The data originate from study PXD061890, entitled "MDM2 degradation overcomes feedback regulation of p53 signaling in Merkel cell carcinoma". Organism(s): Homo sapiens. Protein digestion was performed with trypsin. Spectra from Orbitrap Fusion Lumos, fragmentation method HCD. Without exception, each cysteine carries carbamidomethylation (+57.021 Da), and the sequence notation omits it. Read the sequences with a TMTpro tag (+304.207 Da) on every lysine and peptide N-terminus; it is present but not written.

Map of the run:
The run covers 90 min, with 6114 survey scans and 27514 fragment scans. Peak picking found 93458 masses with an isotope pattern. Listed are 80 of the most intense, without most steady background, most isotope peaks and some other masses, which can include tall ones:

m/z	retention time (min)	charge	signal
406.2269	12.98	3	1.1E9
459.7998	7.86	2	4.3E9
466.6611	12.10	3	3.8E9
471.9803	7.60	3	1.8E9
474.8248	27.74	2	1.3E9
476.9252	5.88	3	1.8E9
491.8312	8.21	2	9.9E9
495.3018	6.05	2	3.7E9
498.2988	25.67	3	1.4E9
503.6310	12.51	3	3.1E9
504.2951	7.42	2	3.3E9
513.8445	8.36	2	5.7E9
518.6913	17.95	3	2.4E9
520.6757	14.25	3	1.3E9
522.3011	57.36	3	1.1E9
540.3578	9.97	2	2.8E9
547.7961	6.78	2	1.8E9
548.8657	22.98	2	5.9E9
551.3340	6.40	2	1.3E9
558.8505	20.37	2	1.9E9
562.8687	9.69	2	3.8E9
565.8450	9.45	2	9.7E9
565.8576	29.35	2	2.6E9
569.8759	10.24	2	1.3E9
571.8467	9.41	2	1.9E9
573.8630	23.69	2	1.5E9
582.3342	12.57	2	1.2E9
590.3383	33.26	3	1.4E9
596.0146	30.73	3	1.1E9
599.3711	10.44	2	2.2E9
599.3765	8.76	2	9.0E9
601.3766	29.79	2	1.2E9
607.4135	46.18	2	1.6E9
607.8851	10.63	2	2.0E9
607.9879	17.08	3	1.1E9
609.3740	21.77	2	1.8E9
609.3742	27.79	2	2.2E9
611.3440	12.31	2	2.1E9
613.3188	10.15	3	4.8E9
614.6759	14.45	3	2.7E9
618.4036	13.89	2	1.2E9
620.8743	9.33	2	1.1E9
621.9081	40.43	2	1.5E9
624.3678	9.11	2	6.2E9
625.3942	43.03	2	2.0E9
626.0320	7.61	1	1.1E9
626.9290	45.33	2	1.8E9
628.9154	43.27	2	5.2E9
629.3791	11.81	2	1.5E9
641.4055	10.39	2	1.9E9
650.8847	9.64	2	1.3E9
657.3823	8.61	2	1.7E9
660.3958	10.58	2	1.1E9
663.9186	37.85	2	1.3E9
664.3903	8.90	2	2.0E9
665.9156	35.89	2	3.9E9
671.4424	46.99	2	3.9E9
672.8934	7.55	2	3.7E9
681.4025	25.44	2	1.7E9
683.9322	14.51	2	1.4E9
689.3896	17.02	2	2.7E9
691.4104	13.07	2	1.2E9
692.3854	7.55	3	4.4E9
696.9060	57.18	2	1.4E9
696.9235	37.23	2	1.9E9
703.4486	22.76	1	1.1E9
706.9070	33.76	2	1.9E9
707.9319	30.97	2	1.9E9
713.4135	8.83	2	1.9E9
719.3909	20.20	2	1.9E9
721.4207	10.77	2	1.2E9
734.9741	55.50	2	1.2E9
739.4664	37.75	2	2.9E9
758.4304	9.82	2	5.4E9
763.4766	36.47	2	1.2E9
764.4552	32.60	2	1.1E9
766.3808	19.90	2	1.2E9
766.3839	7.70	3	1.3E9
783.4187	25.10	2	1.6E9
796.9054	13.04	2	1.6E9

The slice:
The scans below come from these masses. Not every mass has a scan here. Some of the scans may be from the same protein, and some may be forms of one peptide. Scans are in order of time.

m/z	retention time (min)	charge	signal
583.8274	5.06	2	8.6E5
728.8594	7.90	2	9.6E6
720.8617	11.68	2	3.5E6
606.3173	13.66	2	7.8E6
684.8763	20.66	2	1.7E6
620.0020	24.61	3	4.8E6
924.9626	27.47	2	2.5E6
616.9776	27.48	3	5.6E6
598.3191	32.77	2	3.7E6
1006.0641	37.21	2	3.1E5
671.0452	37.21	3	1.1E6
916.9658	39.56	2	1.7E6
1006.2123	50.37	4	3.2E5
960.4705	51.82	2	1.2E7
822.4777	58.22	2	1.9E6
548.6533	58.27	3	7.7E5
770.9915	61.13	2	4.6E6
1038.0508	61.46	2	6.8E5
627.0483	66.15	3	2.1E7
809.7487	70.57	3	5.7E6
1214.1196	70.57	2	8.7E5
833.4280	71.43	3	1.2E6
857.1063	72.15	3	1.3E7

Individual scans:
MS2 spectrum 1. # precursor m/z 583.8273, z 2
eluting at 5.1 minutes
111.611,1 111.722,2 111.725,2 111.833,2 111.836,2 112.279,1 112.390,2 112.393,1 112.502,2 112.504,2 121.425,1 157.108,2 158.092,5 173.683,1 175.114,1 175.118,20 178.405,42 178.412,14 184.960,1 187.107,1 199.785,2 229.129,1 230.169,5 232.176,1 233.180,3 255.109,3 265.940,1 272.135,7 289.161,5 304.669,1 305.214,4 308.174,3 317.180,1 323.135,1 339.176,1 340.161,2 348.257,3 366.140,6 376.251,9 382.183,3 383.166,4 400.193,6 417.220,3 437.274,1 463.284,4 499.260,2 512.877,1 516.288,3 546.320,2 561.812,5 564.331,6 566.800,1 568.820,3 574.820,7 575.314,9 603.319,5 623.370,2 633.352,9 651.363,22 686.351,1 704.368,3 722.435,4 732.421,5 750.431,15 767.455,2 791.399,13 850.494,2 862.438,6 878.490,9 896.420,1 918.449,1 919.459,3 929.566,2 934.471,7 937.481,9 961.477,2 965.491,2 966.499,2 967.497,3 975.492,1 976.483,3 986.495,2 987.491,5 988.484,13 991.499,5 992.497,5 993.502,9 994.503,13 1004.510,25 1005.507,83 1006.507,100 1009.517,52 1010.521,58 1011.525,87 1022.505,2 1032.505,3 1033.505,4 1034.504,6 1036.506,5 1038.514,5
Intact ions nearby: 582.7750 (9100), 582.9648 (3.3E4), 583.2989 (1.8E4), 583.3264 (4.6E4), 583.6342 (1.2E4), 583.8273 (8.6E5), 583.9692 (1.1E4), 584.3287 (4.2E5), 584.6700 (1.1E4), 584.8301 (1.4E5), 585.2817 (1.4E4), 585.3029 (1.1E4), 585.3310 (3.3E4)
Assignment: ASTSVQNR
Estimated confidence: 99%
Fragment annotation: y1-18 (157.108), y1-17 (158.092), y1 (175.118), y2-17 (272.135), y2 (289.161), intact tag (305.214), a1 (348.257), b1 (376.251), y3-17 (400.193), y3 (417.220), b2 (463.284), y4-17 (499.260), y4 (516.288), b3-18 (546.320), b3 (564.331), parent-18(2+) (574.820), parent-17(2+) (575.314), y5 (603.319), a4 (623.370), b4-18 (633.352), b4 (651.363), y6-18 (686.351), y6 (704.368), a5 (722.435), b5-18 (732.421), b5 (750.431), y7 (791.399), a6 (850.494), b6 (878.490)

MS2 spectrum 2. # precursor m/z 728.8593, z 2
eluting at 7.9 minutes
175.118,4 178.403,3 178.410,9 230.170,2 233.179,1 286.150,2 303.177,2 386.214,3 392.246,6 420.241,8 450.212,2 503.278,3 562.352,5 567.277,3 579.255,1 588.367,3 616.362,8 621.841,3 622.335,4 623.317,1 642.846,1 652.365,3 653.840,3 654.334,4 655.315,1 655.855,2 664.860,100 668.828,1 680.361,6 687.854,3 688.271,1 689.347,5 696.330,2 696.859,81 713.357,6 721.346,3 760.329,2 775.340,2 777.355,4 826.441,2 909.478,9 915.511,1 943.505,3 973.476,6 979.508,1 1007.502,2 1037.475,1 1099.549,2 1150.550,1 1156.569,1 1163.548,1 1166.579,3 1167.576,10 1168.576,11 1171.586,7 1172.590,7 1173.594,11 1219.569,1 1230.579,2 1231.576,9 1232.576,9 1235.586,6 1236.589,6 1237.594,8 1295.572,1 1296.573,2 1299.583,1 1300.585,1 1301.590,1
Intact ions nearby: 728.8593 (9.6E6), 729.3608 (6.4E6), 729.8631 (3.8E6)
Assignment: DM[+15.9949]IPTEM[+15.9949]QR
Estimated confidence: 90%
Fragment annotation: y1 (175.118), y2-17 (286.150), y2 (303.177), y3-64 (386.214), a1 (392.246), b1 (420.241), y3 (450.212), b2-64 (503.278), b2 (567.277), y4 (579.255), b3-64 (616.362), a3 (652.365), b3 (680.361), parent-64(2+) (696.859), y6-64 (713.357), y6-17 (760.329), y6 (777.355), y7-64 (826.441), b6-64 (943.505), y8-64 (973.476), a6 (979.508), b6 (1007.502), y8 (1037.475)

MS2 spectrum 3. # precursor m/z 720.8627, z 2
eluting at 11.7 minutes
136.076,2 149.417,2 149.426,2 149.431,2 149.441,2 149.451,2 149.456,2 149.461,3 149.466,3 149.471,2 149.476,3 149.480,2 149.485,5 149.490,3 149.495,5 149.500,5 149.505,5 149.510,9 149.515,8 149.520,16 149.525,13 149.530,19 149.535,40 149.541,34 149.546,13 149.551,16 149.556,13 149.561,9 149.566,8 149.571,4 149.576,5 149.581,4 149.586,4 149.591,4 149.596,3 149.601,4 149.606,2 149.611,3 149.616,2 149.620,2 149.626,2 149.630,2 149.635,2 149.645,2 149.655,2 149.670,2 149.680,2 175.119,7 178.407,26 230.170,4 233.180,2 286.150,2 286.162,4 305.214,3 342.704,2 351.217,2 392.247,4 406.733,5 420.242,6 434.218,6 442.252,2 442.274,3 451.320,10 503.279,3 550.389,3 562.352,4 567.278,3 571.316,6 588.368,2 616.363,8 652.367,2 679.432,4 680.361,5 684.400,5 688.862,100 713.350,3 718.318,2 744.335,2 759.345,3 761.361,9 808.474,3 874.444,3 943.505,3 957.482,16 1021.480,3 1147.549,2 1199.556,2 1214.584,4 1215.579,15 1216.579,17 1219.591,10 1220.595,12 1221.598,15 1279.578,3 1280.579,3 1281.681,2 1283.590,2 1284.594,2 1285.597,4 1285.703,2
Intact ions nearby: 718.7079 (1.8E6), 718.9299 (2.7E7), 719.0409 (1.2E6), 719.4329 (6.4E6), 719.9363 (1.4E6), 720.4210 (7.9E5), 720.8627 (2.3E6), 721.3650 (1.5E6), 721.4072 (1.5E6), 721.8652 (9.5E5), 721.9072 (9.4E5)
Compared with scan 2, this peptide measures about 15.99 Da lighter. Shared peaks include scan 2's b1, b2, b3 and y1. Moved by the same mass: scan 2's y3 to 434.218, y6 to 761.361, y8 to 1021.480.
Assignment: DM[+15.9949]IPTEMQR
Estimated confidence: 90%
Fragment annotation: y1 (175.119), y2-17 (286.150), intact tag (305.214), a1 (392.247), b1 (420.242), y3 (434.218), b2-64 (503.279), b2 (567.278), b3-64 (616.363), a3 (652.367), b3 (680.361), parent-64(2+) (688.862), y6-17 (744.335), y6 (761.361), y7 (874.444), b6-64 (943.505), y8-64 (957.482), y8 (1021.480)

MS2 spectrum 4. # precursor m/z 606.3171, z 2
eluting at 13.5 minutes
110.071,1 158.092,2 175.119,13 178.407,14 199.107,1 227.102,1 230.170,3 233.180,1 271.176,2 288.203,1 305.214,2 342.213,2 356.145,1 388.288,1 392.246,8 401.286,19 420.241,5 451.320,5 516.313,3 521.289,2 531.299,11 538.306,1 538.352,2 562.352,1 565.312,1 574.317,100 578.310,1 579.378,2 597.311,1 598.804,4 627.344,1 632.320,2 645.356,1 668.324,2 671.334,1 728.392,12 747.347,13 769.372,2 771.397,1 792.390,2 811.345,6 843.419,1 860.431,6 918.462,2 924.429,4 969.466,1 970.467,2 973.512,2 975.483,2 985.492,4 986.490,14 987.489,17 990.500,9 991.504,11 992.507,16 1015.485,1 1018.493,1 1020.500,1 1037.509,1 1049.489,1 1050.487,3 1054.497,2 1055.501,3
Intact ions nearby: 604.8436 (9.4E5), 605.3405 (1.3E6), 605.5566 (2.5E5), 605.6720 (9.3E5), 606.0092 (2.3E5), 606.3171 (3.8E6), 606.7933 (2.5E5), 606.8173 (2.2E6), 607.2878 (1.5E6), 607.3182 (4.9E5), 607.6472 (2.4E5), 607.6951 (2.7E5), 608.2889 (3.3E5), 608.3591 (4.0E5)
Assignment: DM[+15.9949]EDLLR
Estimated confidence: 99%
Fragment annotation: y1-17 (158.092), y1 (175.119), y2-17 (271.176), y2 (288.203), intact tag (305.214), a1 (392.246), y3 (401.286), b1 (420.241), y4 (516.313), parent-64(2+) (574.317), parent-18(2+) (597.311), y5-18 (627.344), b3-64 (632.320), y5 (645.356), a3 (668.324), y6-64 (728.392), b4-64 (747.347), y6 (792.390), b4 (811.345), b5-64 (860.431), b5 (924.429), b6-64 (973.512), b6 (1037.509)

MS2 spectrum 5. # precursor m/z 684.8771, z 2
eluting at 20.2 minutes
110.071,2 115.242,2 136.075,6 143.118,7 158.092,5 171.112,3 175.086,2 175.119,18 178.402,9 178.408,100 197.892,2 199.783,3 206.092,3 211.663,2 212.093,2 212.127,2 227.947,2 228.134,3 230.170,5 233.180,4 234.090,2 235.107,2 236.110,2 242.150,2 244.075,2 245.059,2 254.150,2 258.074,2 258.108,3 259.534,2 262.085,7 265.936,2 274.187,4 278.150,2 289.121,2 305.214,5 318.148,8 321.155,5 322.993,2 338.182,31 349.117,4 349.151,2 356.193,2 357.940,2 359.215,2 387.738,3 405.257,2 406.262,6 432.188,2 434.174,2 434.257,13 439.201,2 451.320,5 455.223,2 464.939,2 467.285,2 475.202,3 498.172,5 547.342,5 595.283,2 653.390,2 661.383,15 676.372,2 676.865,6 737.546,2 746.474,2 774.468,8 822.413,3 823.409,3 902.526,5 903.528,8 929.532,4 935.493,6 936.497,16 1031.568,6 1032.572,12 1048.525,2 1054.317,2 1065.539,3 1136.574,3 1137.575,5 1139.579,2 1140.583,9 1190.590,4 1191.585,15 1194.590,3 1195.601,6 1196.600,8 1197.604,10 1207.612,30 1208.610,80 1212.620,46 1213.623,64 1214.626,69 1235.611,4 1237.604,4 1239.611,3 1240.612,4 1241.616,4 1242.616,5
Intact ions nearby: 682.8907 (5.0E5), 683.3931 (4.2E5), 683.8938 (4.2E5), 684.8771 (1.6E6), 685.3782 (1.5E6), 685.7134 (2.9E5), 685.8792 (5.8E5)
Assignment: ELNLQEYR
Estimated confidence: 99%
Fragment annotation: imm. Y (136.075), y1-17 (158.092), y1 (175.119), intact tag (305.214), y2-17 (321.155), y2 (338.182), a1 (406.262), b1 (434.257), b2 (547.342), y4 (595.283), b3 (661.383), a4 (746.474), b4 (774.468), y6 (822.413), y6+i (823.409), b5 (902.526), y7 (935.493), b6 (1031.568)

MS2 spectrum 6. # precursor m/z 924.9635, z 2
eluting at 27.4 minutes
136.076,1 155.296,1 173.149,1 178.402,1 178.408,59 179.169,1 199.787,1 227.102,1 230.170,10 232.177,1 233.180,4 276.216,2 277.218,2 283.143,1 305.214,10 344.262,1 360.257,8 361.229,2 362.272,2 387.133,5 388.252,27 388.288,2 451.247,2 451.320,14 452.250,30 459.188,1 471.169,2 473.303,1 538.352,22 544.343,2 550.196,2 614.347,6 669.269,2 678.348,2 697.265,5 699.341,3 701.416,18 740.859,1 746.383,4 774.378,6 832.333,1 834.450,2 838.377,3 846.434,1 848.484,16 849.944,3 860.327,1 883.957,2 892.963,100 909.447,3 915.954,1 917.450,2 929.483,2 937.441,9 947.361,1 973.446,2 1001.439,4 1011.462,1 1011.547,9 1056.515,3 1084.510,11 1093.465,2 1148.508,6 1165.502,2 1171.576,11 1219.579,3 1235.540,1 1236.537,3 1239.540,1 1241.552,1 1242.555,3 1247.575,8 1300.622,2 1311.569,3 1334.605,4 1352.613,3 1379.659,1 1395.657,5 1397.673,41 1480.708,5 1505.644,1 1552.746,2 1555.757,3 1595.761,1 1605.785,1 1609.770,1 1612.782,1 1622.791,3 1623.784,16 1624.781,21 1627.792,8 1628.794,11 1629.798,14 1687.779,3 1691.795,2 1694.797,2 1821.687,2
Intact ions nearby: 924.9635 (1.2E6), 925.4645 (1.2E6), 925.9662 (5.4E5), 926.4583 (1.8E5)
Assignment: M[+15.9949]PECYFYSK
Estimated confidence: 99%
Fragment annotation: imm. Y (136.076), intact tag (305.214), internal-PEC (387.133), y1 (451.320), b1 (452.250), internal-CYF (471.169), y2 (538.352), internal-PECY (550.196), b3-64 (614.347), b3 (678.348), internal-PECYF (697.265), y8(2+) (699.341), y3 (701.416), b4-64 (774.378), b4 (838.377), y4 (848.484), internal-PECYFY (860.327), parent-64(2+) (892.963), parent-18(2+) (915.954), b5-64 (937.441), a5 (973.446), b5 (1001.439), y5 (1011.547), b6-64 (1084.510), b6 (1148.508), y6 (1171.576), b7-64 (1247.575), y7 (1300.622), b7 (1311.569), b8-64 (1334.605), y8-18 (1379.659), y8 (1397.673)

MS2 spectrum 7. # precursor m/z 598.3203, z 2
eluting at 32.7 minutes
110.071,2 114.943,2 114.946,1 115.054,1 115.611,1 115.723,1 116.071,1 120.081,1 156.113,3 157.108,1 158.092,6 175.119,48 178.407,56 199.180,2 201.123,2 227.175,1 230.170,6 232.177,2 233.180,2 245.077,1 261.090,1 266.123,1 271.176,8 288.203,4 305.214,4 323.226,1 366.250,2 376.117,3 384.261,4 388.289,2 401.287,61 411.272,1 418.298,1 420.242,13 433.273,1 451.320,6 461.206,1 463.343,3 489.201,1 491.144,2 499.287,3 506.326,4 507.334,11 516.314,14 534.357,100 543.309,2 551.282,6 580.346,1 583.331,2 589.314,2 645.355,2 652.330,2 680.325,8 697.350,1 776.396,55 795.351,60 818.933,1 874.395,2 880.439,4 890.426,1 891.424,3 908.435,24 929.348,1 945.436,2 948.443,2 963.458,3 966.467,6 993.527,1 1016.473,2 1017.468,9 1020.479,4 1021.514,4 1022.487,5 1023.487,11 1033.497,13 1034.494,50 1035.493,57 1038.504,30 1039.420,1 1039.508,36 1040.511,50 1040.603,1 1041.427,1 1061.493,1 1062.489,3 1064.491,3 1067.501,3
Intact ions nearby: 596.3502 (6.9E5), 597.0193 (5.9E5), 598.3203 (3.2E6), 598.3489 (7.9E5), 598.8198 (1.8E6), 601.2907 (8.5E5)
Against scan 4, the neutral mass is about 15.99 Da lighter. Shared peaks include scan 4's b1, y1, y2, y3, y4 and y5. Shifted by that mass: scan 4's b4 to 795.351, b5 to 908.435, b6 to 1021.514, y6 to 776.396.
Assignment: DMEDLLR
Estimated confidence: 99%
Fragment annotation: y1-18 (157.108), y1-17 (158.092), y1 (175.119), y2-17 (271.176), y2 (288.203), intact tag (305.214), internal-MED (376.117), y3-17 (384.261), y3 (401.287), b1 (420.242), internal-MEDL (489.201), y4-17 (499.287), y4 (516.314), b2 (551.282), parent-18(2+) (589.314), y5 (645.355), a3 (652.330), b3 (680.325), y6 (776.396), b4 (795.351), a5 (880.439), b5-18 (890.426), b5 (908.435), a6 (993.527), b6 (1021.514)

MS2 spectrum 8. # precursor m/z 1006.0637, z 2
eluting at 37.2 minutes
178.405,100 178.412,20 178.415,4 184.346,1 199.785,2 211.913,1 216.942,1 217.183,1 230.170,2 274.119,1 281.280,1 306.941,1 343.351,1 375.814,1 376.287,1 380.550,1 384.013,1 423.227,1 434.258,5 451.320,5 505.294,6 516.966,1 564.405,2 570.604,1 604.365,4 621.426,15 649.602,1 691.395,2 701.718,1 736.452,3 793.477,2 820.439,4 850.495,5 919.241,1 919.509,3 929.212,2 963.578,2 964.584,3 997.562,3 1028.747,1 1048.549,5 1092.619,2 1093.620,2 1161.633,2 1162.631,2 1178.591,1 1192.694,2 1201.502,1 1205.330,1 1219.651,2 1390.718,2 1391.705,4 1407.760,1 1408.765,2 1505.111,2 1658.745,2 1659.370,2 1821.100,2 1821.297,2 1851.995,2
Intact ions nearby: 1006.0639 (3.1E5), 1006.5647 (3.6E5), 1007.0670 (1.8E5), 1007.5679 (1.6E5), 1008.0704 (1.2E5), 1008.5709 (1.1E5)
Assignment: EAVSEVELGGN[+0.9840]GLK
Estimated confidence: 99%
Fragment annotation: b1 (434.258), y1 (451.320), b2 (505.294), y2 (564.405), b3 (604.365), y3 (621.426), b4 (691.395), y4 (736.452), y5 (793.477), b5 (820.439), y6 (850.495), b6 (919.509), y7 (963.578), b7 (1048.549), y8 (1092.619), y8+i (1093.620), b8 (1161.633), b8+i (1162.631), y11 (1407.760), y11+i (1408.765)

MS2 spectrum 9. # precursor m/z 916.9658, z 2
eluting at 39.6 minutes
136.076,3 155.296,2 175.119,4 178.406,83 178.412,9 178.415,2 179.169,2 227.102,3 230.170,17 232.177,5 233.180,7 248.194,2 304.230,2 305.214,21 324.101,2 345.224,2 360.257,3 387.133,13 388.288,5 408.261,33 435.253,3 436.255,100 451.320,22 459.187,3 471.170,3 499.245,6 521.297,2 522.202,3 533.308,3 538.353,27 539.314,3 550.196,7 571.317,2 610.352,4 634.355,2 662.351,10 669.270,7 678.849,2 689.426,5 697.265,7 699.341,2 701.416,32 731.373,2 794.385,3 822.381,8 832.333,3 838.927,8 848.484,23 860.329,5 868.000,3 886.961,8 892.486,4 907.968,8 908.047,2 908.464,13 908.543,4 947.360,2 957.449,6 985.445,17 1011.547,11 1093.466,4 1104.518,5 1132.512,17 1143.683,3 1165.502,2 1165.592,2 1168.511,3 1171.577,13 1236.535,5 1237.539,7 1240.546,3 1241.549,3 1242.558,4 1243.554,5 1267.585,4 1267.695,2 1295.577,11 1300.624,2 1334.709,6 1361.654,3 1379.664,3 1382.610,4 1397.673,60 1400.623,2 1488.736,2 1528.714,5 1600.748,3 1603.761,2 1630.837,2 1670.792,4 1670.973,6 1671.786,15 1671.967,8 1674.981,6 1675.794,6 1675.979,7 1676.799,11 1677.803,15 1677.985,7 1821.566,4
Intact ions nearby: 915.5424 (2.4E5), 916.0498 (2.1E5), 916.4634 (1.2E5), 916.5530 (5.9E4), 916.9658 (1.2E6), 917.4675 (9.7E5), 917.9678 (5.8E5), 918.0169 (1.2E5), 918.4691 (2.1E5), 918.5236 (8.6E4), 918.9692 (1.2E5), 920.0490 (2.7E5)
Compared with scan 6, this peptide measures about 16.00 Da lighter. Recurring here: that scan's y2, y3, y4, y5, y6, y7, y8 and y8(2+). Shifted by that mass: scan 6's b1 to 436.255, b3 to 662.351, b4 to 822.381, b5 to 985.445, b6 to 1132.512.
Assignment: MPECYFYSK
Estimated confidence: 99%
Fragment annotation: imm. Y (136.076), internal-PE (227.102), intact tag (305.214), internal-CY (324.101), internal-PEC (387.133), a1 (408.261), b1 (436.255), y1 (451.320), internal-CYF (471.170), b2 (533.308), y2 (538.353), internal-PECY (550.196), a3 (634.355), b3 (662.351), internal-PECYF (697.265), y8(2+) (699.341), y3 (701.416), a4 (794.385), b4 (822.381), y4 (848.484), internal-PECYFY (860.329), a5 (957.449), b5 (985.445), y5 (1011.547), a6 (1104.518), b6 (1132.512), y6 (1171.577), a7 (1267.585), b7 (1295.577), y7 (1300.624), y8-18 (1379.664), b8 (1382.610), y8 (1397.673)

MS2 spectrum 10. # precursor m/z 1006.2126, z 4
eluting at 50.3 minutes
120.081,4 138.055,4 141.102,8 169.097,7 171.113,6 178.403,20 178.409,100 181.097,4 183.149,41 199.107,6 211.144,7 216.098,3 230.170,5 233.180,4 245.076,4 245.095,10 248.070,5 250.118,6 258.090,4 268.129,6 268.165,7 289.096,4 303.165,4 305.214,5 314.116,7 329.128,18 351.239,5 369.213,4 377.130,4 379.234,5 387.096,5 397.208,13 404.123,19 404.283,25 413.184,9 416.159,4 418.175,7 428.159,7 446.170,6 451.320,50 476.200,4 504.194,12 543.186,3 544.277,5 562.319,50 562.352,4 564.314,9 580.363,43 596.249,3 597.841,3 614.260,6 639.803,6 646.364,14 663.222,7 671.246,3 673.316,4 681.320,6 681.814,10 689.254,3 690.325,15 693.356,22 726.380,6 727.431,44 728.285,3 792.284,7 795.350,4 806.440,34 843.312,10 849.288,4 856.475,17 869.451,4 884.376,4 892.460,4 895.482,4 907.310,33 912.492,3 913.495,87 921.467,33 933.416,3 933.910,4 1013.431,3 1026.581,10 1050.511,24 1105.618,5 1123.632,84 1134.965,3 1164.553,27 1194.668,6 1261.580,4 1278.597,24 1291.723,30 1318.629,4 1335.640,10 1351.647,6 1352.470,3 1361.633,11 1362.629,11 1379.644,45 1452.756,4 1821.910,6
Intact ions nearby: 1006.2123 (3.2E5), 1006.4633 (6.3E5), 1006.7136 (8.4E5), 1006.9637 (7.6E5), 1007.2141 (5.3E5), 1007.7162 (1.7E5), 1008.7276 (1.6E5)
Assignment: VCELDENNTPM[+15.9949]CVCQDPTSCPAPIGEFEK
Estimated confidence: 99%
Fragment annotation: imm. F (120.081), internal-PA-28 (141.102), internal-PA (169.097), internal-IG (171.113), internal-TP-18 (181.097), internal-PI-28 (183.149), internal-TP (199.107), internal-PI (211.144), internal-NT (216.098), internal-DE (245.076), internal-PM[+15.9949] (245.095), internal-SC (248.070), internal-CP (258.090), internal-PIG (268.165), internal-CQ (289.096), intact tag (305.214), internal-CPA (329.128), internal-PAPI (379.234), internal-PIGE (397.208), internal-CQD (404.123), b1 (404.283), internal-SCPA (416.159), internal-PTSC (446.170), y1 (451.320), internal-PM[+15.9949]CV (504.194), internal-PIGEF (544.277), y7(2+) (562.319), y2-18 (562.352), b2 (564.314), y2 (580.363), y8(2+) (597.841), internal-PTSCPA (614.260), y9(2+) (646.364), internal-PIGEFE (673.316), b3 (693.356), y10(2+) (726.380), y3 (727.431), internal-PM[+15.9949]CVCQ (792.284), b4 (806.440), y4 (856.475), y5-18 (895.482), y5 (913.495), b5 (921.467), y6 (1026.581), b6 (1050.511), y7-18 (1105.618), y7 (1123.632), b7 (1164.553), y8 (1194.668), b8-17 (1261.580), b8 (1278.597), y9 (1291.723), a9 (1351.647), b9-18 (1361.633), b9-17 (1362.629), b9 (1379.644)

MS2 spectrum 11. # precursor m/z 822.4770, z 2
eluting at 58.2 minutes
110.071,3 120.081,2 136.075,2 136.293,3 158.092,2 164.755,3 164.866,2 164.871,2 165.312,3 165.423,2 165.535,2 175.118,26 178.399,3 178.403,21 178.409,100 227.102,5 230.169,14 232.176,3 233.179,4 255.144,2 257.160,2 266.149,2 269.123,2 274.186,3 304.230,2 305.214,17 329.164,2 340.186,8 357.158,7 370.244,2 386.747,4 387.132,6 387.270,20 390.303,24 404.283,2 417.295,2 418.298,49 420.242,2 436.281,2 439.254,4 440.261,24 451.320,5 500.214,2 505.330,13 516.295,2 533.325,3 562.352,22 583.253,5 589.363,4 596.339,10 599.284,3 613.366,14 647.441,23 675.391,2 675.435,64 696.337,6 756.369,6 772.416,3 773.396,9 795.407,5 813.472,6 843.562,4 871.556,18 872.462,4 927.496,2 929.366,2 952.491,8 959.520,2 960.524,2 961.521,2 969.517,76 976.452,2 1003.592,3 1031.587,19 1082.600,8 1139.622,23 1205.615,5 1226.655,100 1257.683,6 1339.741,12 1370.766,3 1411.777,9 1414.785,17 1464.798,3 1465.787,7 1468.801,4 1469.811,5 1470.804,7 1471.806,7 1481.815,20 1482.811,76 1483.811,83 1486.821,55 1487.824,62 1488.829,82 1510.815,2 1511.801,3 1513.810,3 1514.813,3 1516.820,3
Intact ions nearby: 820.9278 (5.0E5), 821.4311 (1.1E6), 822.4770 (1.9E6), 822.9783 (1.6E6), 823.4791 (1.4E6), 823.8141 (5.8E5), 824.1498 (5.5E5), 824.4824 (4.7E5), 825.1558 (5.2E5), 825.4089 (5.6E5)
Assignment: ISGLPVCPELVR
Estimated confidence: 99%
Fragment annotation: y1-17 (158.092), y1 (175.118), internal-PE (227.102), y2-17 (257.160), y2 (274.186), intact tag (305.214), internal-PEL (340.186), internal-PVC (357.158), y3-17 (370.244), internal-CPE (387.132), y3 (387.270), a1 (390.303), b1 (418.298), internal-PELV (439.254), internal-CPEL (500.214), b2 (505.330), b3 (562.352), internal-PVCPE (583.253), y5-17 (596.339), y5 (613.366), a4 (647.441), b4 (675.435), internal-PVCPEL (696.337), y6-17 (756.369), y6 (773.396), parent-18(2+) (813.472), a6 (843.562), b6 (871.556), y7 (872.462), y8-17 (952.491), y8 (969.517), a7 (1003.592), b7 (1031.587), y9 (1082.600), y10 (1139.622), y11 (1226.655), b9 (1257.683), b10 (1370.766)

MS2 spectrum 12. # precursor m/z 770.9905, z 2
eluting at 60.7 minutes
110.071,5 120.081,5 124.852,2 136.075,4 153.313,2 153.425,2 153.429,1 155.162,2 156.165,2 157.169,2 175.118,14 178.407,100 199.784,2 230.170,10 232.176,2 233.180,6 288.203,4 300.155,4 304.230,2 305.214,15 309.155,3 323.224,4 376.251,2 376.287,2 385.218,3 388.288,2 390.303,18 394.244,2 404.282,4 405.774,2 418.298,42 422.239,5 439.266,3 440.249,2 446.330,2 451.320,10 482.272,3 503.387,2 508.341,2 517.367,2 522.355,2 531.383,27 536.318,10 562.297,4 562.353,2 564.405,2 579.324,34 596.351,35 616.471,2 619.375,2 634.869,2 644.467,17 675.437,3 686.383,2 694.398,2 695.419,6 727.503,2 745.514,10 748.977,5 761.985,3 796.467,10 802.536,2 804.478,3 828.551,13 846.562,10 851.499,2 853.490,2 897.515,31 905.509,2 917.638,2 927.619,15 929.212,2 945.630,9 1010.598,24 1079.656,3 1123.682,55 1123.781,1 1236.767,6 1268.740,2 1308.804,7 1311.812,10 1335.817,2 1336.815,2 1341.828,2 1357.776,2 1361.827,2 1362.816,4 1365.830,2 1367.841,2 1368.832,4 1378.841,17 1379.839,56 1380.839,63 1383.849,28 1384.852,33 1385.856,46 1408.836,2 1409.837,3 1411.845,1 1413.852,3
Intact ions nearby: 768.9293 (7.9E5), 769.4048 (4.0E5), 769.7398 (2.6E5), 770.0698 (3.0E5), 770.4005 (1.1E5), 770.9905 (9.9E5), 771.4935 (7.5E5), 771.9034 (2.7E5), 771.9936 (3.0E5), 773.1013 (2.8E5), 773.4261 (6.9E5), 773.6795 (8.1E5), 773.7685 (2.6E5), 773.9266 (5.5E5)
Assignment: ILITTVPPNLR
Estimated confidence: 99%
Fragment annotation: y1 (175.118), y2 (288.203), intact tag (305.214), internal-PPN (309.155), y3-17 (385.218), a1 (390.303), b1 (418.298), internal-PPNL (422.239), y4-17 (482.272), a2 (503.387), b2 (531.383), y5-17 (579.324), y5 (596.351), a3 (616.471), b3 (644.467), y6 (695.419), b4-18 (727.503), b4 (745.514), parent-18(2+) (761.985), y7 (796.467), b5-18 (828.551), b5 (846.562), y8 (897.515), a6 (917.638), b6-18 (927.619), b6 (945.630), y9 (1010.598), y10 (1123.682)

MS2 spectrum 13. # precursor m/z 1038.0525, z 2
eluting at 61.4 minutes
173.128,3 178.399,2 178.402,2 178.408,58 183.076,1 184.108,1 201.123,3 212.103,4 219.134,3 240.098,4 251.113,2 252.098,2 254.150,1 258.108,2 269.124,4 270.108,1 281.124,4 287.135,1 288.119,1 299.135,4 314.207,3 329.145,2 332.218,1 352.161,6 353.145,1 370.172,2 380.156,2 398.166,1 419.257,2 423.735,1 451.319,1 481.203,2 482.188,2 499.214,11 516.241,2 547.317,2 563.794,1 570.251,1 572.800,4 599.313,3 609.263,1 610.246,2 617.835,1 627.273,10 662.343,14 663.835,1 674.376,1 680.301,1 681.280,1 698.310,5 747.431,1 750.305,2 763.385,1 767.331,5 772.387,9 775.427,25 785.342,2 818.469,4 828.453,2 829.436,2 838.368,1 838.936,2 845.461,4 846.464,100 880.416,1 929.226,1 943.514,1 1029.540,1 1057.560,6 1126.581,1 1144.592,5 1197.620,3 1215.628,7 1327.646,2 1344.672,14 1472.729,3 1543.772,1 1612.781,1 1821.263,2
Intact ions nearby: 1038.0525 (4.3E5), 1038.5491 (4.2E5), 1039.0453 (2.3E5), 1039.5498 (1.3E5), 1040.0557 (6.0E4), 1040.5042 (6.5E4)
Assignment: NQDLAPNSAEQASILSL
Estimated confidence: 99%
Fragment annotation: internal-PN-28 (184.108), y2-18 (201.123), internal-PN (212.103), y2 (219.134), internal-EQ-18 (240.098), internal-EQ (258.108), internal-QAS-18 (269.124), internal-SAE-18 (270.108), internal-PNS-18 (281.124), internal-QAS (287.135), internal-SAE (288.119), internal-PNS (299.135), y3-18 (314.207), internal-AEQ (329.145), y3 (332.218), internal-APNS (370.172), b1 (419.257), internal-PNSAE (499.214), b2 (547.317), internal-PNSAEQ (627.273), b3 (662.343), a4 (747.431), b4 (775.427), a5 (818.469), b5-18 (828.453), b5-17 (829.436), b5 (846.464), b6 (943.514), parent-17(2+) (1029.540), b7 (1057.560), b8-18 (1126.581), b8 (1144.592), b9-18 (1197.620), b9 (1215.628), b10-17 (1327.646), b10 (1344.672), b11 (1472.729), b12 (1543.772), b13-18 (1612.781)

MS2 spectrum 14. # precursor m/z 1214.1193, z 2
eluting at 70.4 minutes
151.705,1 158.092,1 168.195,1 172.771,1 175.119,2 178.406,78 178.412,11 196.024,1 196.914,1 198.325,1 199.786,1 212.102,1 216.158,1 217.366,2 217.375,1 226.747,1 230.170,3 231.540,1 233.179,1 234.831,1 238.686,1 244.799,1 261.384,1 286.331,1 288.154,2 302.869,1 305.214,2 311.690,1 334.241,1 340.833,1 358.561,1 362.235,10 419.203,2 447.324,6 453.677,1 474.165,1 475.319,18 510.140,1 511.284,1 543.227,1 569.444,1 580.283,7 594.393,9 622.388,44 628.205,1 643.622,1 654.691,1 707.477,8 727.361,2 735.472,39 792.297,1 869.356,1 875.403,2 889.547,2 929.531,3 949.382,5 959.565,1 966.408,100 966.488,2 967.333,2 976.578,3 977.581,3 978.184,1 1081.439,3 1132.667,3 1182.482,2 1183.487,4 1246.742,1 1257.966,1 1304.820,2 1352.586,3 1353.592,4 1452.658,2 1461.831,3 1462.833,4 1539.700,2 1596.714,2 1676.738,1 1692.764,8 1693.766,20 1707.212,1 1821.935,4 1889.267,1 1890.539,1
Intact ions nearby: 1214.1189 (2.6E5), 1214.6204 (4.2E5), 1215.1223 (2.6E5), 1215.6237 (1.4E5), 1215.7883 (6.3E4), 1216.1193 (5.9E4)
Assignment: GLFLPGSVGITDPCESGNFR
Estimated confidence: 99%
Fragment annotation: y1-17 (158.092), y1 (175.119), intact tag (305.214), a1 (334.241), b1 (362.235), y3-17 (419.203), a2 (447.324), internal-TDPC (474.165), b2 (475.319), internal-PGSVGI (511.284), y5 (580.283), a3 (594.393), b3 (622.388), a4 (707.477), b4 (735.472), y7 (869.356), b6 (889.547), y8-17 (949.382), y8 (966.408), b7 (976.578), b7+i (977.581), y9 (1081.439), b9 (1132.667), y10 (1182.482), y12 (1352.586), y12+i (1353.592), b12 (1461.831), b12+i (1462.833), y16 (1692.764)

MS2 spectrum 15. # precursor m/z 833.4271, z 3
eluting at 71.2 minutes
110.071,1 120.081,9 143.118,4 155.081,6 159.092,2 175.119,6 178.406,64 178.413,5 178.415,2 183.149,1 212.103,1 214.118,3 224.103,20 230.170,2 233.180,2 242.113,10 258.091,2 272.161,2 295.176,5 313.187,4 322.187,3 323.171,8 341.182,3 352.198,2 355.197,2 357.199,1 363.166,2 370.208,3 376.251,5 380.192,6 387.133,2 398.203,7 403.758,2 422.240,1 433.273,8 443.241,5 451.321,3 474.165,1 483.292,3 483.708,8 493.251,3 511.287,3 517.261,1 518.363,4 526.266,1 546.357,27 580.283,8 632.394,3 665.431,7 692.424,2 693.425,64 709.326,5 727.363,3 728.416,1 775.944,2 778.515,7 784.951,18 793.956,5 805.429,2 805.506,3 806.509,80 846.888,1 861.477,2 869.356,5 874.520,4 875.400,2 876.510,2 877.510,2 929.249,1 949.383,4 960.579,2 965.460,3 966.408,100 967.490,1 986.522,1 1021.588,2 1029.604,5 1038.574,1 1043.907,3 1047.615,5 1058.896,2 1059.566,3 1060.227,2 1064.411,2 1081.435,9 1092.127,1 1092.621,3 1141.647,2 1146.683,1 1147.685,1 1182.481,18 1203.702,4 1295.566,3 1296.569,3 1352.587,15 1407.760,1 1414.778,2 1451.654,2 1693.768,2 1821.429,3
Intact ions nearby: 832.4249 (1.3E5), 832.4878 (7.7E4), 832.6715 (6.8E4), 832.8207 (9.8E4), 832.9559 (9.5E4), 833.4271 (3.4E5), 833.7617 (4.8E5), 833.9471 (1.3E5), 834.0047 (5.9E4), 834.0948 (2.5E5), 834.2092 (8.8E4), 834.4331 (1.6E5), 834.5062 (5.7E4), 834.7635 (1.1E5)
Against scan 14, the neutral mass is about 71.04 Da heavier. Shared peaks include that scan's y1, y5, y7, y8, y9, y10 and y12. Moved by the same mass: that scan's b1 to 433.273 (b2 here), b2 to 546.357 (b3 here), b3 to 693.425 (b4 here), b4 to 806.509 (b5 here), b6 to 960.579 (b7 here).
Assignment: AGLFLPGSVGITDPCESGNFR
Estimated confidence: 99%
Fragment annotation: imm. F (120.081), internal-PG (155.081), y1 (175.119), internal-PGS-18 (224.103), internal-PGS (242.113), internal-PC (258.091), internal-GIT (272.161), y2 (322.187), internal-PGSV (341.182), internal-LPGS (355.197), b1 (376.251), internal-PCE (387.133), internal-PGSVG (398.203), b2 (433.273), internal-TDPC (474.165), y8(2+) (483.708), y4 (493.251), internal-PGSVGI (511.287), a3 (518.363), b3 (546.357), y5 (580.283), a4 (665.431), b4 (693.425), y6 (709.326), a5 (778.515), b5 (806.509), y16(2+) (846.888), y7 (869.356), y8-17 (949.383), b7 (960.579), y8 (966.408), b8-18 (1029.604), b8 (1047.615), y9-17 (1064.411), y9 (1081.435), b9 (1146.683), b9+i (1147.685), y10 (1182.481), b10 (1203.702), y11 (1295.566), y11+i (1296.569), y12 (1352.587), y13 (1451.654)

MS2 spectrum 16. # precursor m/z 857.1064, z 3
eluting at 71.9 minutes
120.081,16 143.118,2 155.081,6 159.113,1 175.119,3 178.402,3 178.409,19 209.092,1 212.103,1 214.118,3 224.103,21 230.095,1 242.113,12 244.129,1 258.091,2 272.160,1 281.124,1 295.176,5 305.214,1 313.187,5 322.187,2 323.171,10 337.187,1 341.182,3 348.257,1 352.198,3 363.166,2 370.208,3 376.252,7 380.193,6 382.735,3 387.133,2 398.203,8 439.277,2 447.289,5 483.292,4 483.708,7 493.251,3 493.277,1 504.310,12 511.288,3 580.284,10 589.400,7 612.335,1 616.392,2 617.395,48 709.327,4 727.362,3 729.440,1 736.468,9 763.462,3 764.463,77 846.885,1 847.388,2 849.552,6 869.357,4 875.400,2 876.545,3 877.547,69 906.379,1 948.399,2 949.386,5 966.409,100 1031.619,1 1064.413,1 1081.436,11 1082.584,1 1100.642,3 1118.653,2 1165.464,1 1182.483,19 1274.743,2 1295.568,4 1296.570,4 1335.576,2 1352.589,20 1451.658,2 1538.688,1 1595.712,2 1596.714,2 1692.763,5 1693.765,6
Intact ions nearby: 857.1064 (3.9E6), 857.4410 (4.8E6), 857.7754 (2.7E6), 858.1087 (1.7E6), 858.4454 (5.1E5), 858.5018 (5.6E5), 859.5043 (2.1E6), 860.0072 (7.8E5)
Against scan 15, this peptide measures about 71.04 Da heavier. Shared peaks include scan 15's y8, y8(2+), y9, y10, y11, y12, y13 and y16(2+). Shifted by that mass: that scan's b2 to 504.310 (b3 here), b3 to 617.395 (b4 here), b4 to 764.463 (b5 here), b5 to 877.547 (b6 here), b7 to 1031.619 (b8 here).
Assignment: AAGLFLPGSVGITDPCESGNFR
Estimated confidence: 99%
Fragment annotation: imm. F (120.081), internal-PG (155.081), y1 (175.119), internal-PGS-18 (224.103), internal-PC-28 (230.095), internal-PGS (242.113), internal-GSV (244.129), internal-PC (258.091), internal-GIT (272.160), intact tag (305.214), y2 (322.187), internal-PGSV (341.182), a1 (348.257), b1 (376.252), internal-PCE (387.133), internal-PGSVG (398.203), b2 (447.289), y8(2+) (483.708), y4 (493.251), b3 (504.310), internal-PGSVGI (511.288), y5 (580.284), a4 (589.400), b4 (617.395), y6 (709.327), a5 (736.468), b5 (764.463), y16(2+) (846.885), y16(2+)+i (847.388), a6 (849.552), y7 (869.357), b6 (877.547), y8-18 (948.399), y8-17 (949.386), y8 (966.409), b8 (1031.619), y9-17 (1064.413), y9 (1081.436), b9-18 (1100.642), b9 (1118.653), y10-17 (1165.464), y10 (1182.483), b11 (1274.743), y11 (1295.568), y11+i (1296.570), y12 (1352.589), y13 (1451.658), y14 (1538.688), y15 (1595.712), y15+i (1596.714), y16 (1692.763), y16+i (1693.765)

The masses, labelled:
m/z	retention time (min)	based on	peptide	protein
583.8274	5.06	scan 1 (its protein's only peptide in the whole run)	ASTSVQNR	ATP8A1 (rests on one peptide)
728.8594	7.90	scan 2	DM[+15.9949]IPTEM[+15.9949]QR	ARHGEF1
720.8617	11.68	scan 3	DM[+15.9949]IPTEMQR	ARHGEF1
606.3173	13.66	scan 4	DM[+15.9949]EDLLR	ARHGEF1
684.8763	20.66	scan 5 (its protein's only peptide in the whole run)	ELNLQEYR	LRP6 (rests on one peptide)
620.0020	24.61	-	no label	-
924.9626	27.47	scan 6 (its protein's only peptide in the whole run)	M[+15.9949]PECYFYSK	CPSF4 (or a close relative) (rests on one peptide)
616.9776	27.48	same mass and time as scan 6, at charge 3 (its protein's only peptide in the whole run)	M[+15.9949]PECYFYSK	CPSF4 (or a close relative) (rests on one peptide)
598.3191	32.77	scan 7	DMEDLLR	ARHGEF1
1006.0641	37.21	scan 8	EAVSEVELGGN[+0.9840]GLK	MTCL2
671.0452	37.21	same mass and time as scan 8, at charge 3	EAVSEVELGGN[+0.9840]GLK	MTCL2
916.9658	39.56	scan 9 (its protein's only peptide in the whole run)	MPECYFYSK	CPSF4 (or a close relative) (rests on one peptide)
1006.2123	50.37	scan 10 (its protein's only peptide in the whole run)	VCELDENNTPM[+15.9949]CVCQDPTSCPAPIGEFEK	SPARC (rests on one peptide)
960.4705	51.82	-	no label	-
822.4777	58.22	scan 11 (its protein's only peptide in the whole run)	ISGLPVCPELVR	MCM9 (rests on one peptide)
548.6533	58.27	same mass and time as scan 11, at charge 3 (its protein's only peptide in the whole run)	ISGLPVCPELVR	MCM9 (rests on one peptide)
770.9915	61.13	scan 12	ILITTVPPNLR	ILF2
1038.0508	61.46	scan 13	NQDLAPNSAEQASILSL	ILF2
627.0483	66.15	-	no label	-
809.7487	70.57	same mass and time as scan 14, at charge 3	GLFLPGSVGITDPCESGNFR	ILF2
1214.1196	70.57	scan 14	GLFLPGSVGITDPCESGNFR	ILF2
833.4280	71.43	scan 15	AGLFLPGSVGITDPCESGNFR	ILF2
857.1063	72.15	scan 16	AAGLFLPGSVGITDPCESGNFR	ILF2

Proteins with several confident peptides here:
- Scans 2, 3, 4 and 7: 2 peptides of Rho guanine nucleotide exchange factor 1 (ARHGEF1, Q92888). These scans cover residues 556-564 and 608-614 of its 912 residues.
- Scans 12, 13, 14, 15 and 16: 5 peptides of Interleukin enhancer-binding factor 2 (ILF2, Q12905). These scans cover residues 61-77, 175-185 and 276-297 of its 390 residues.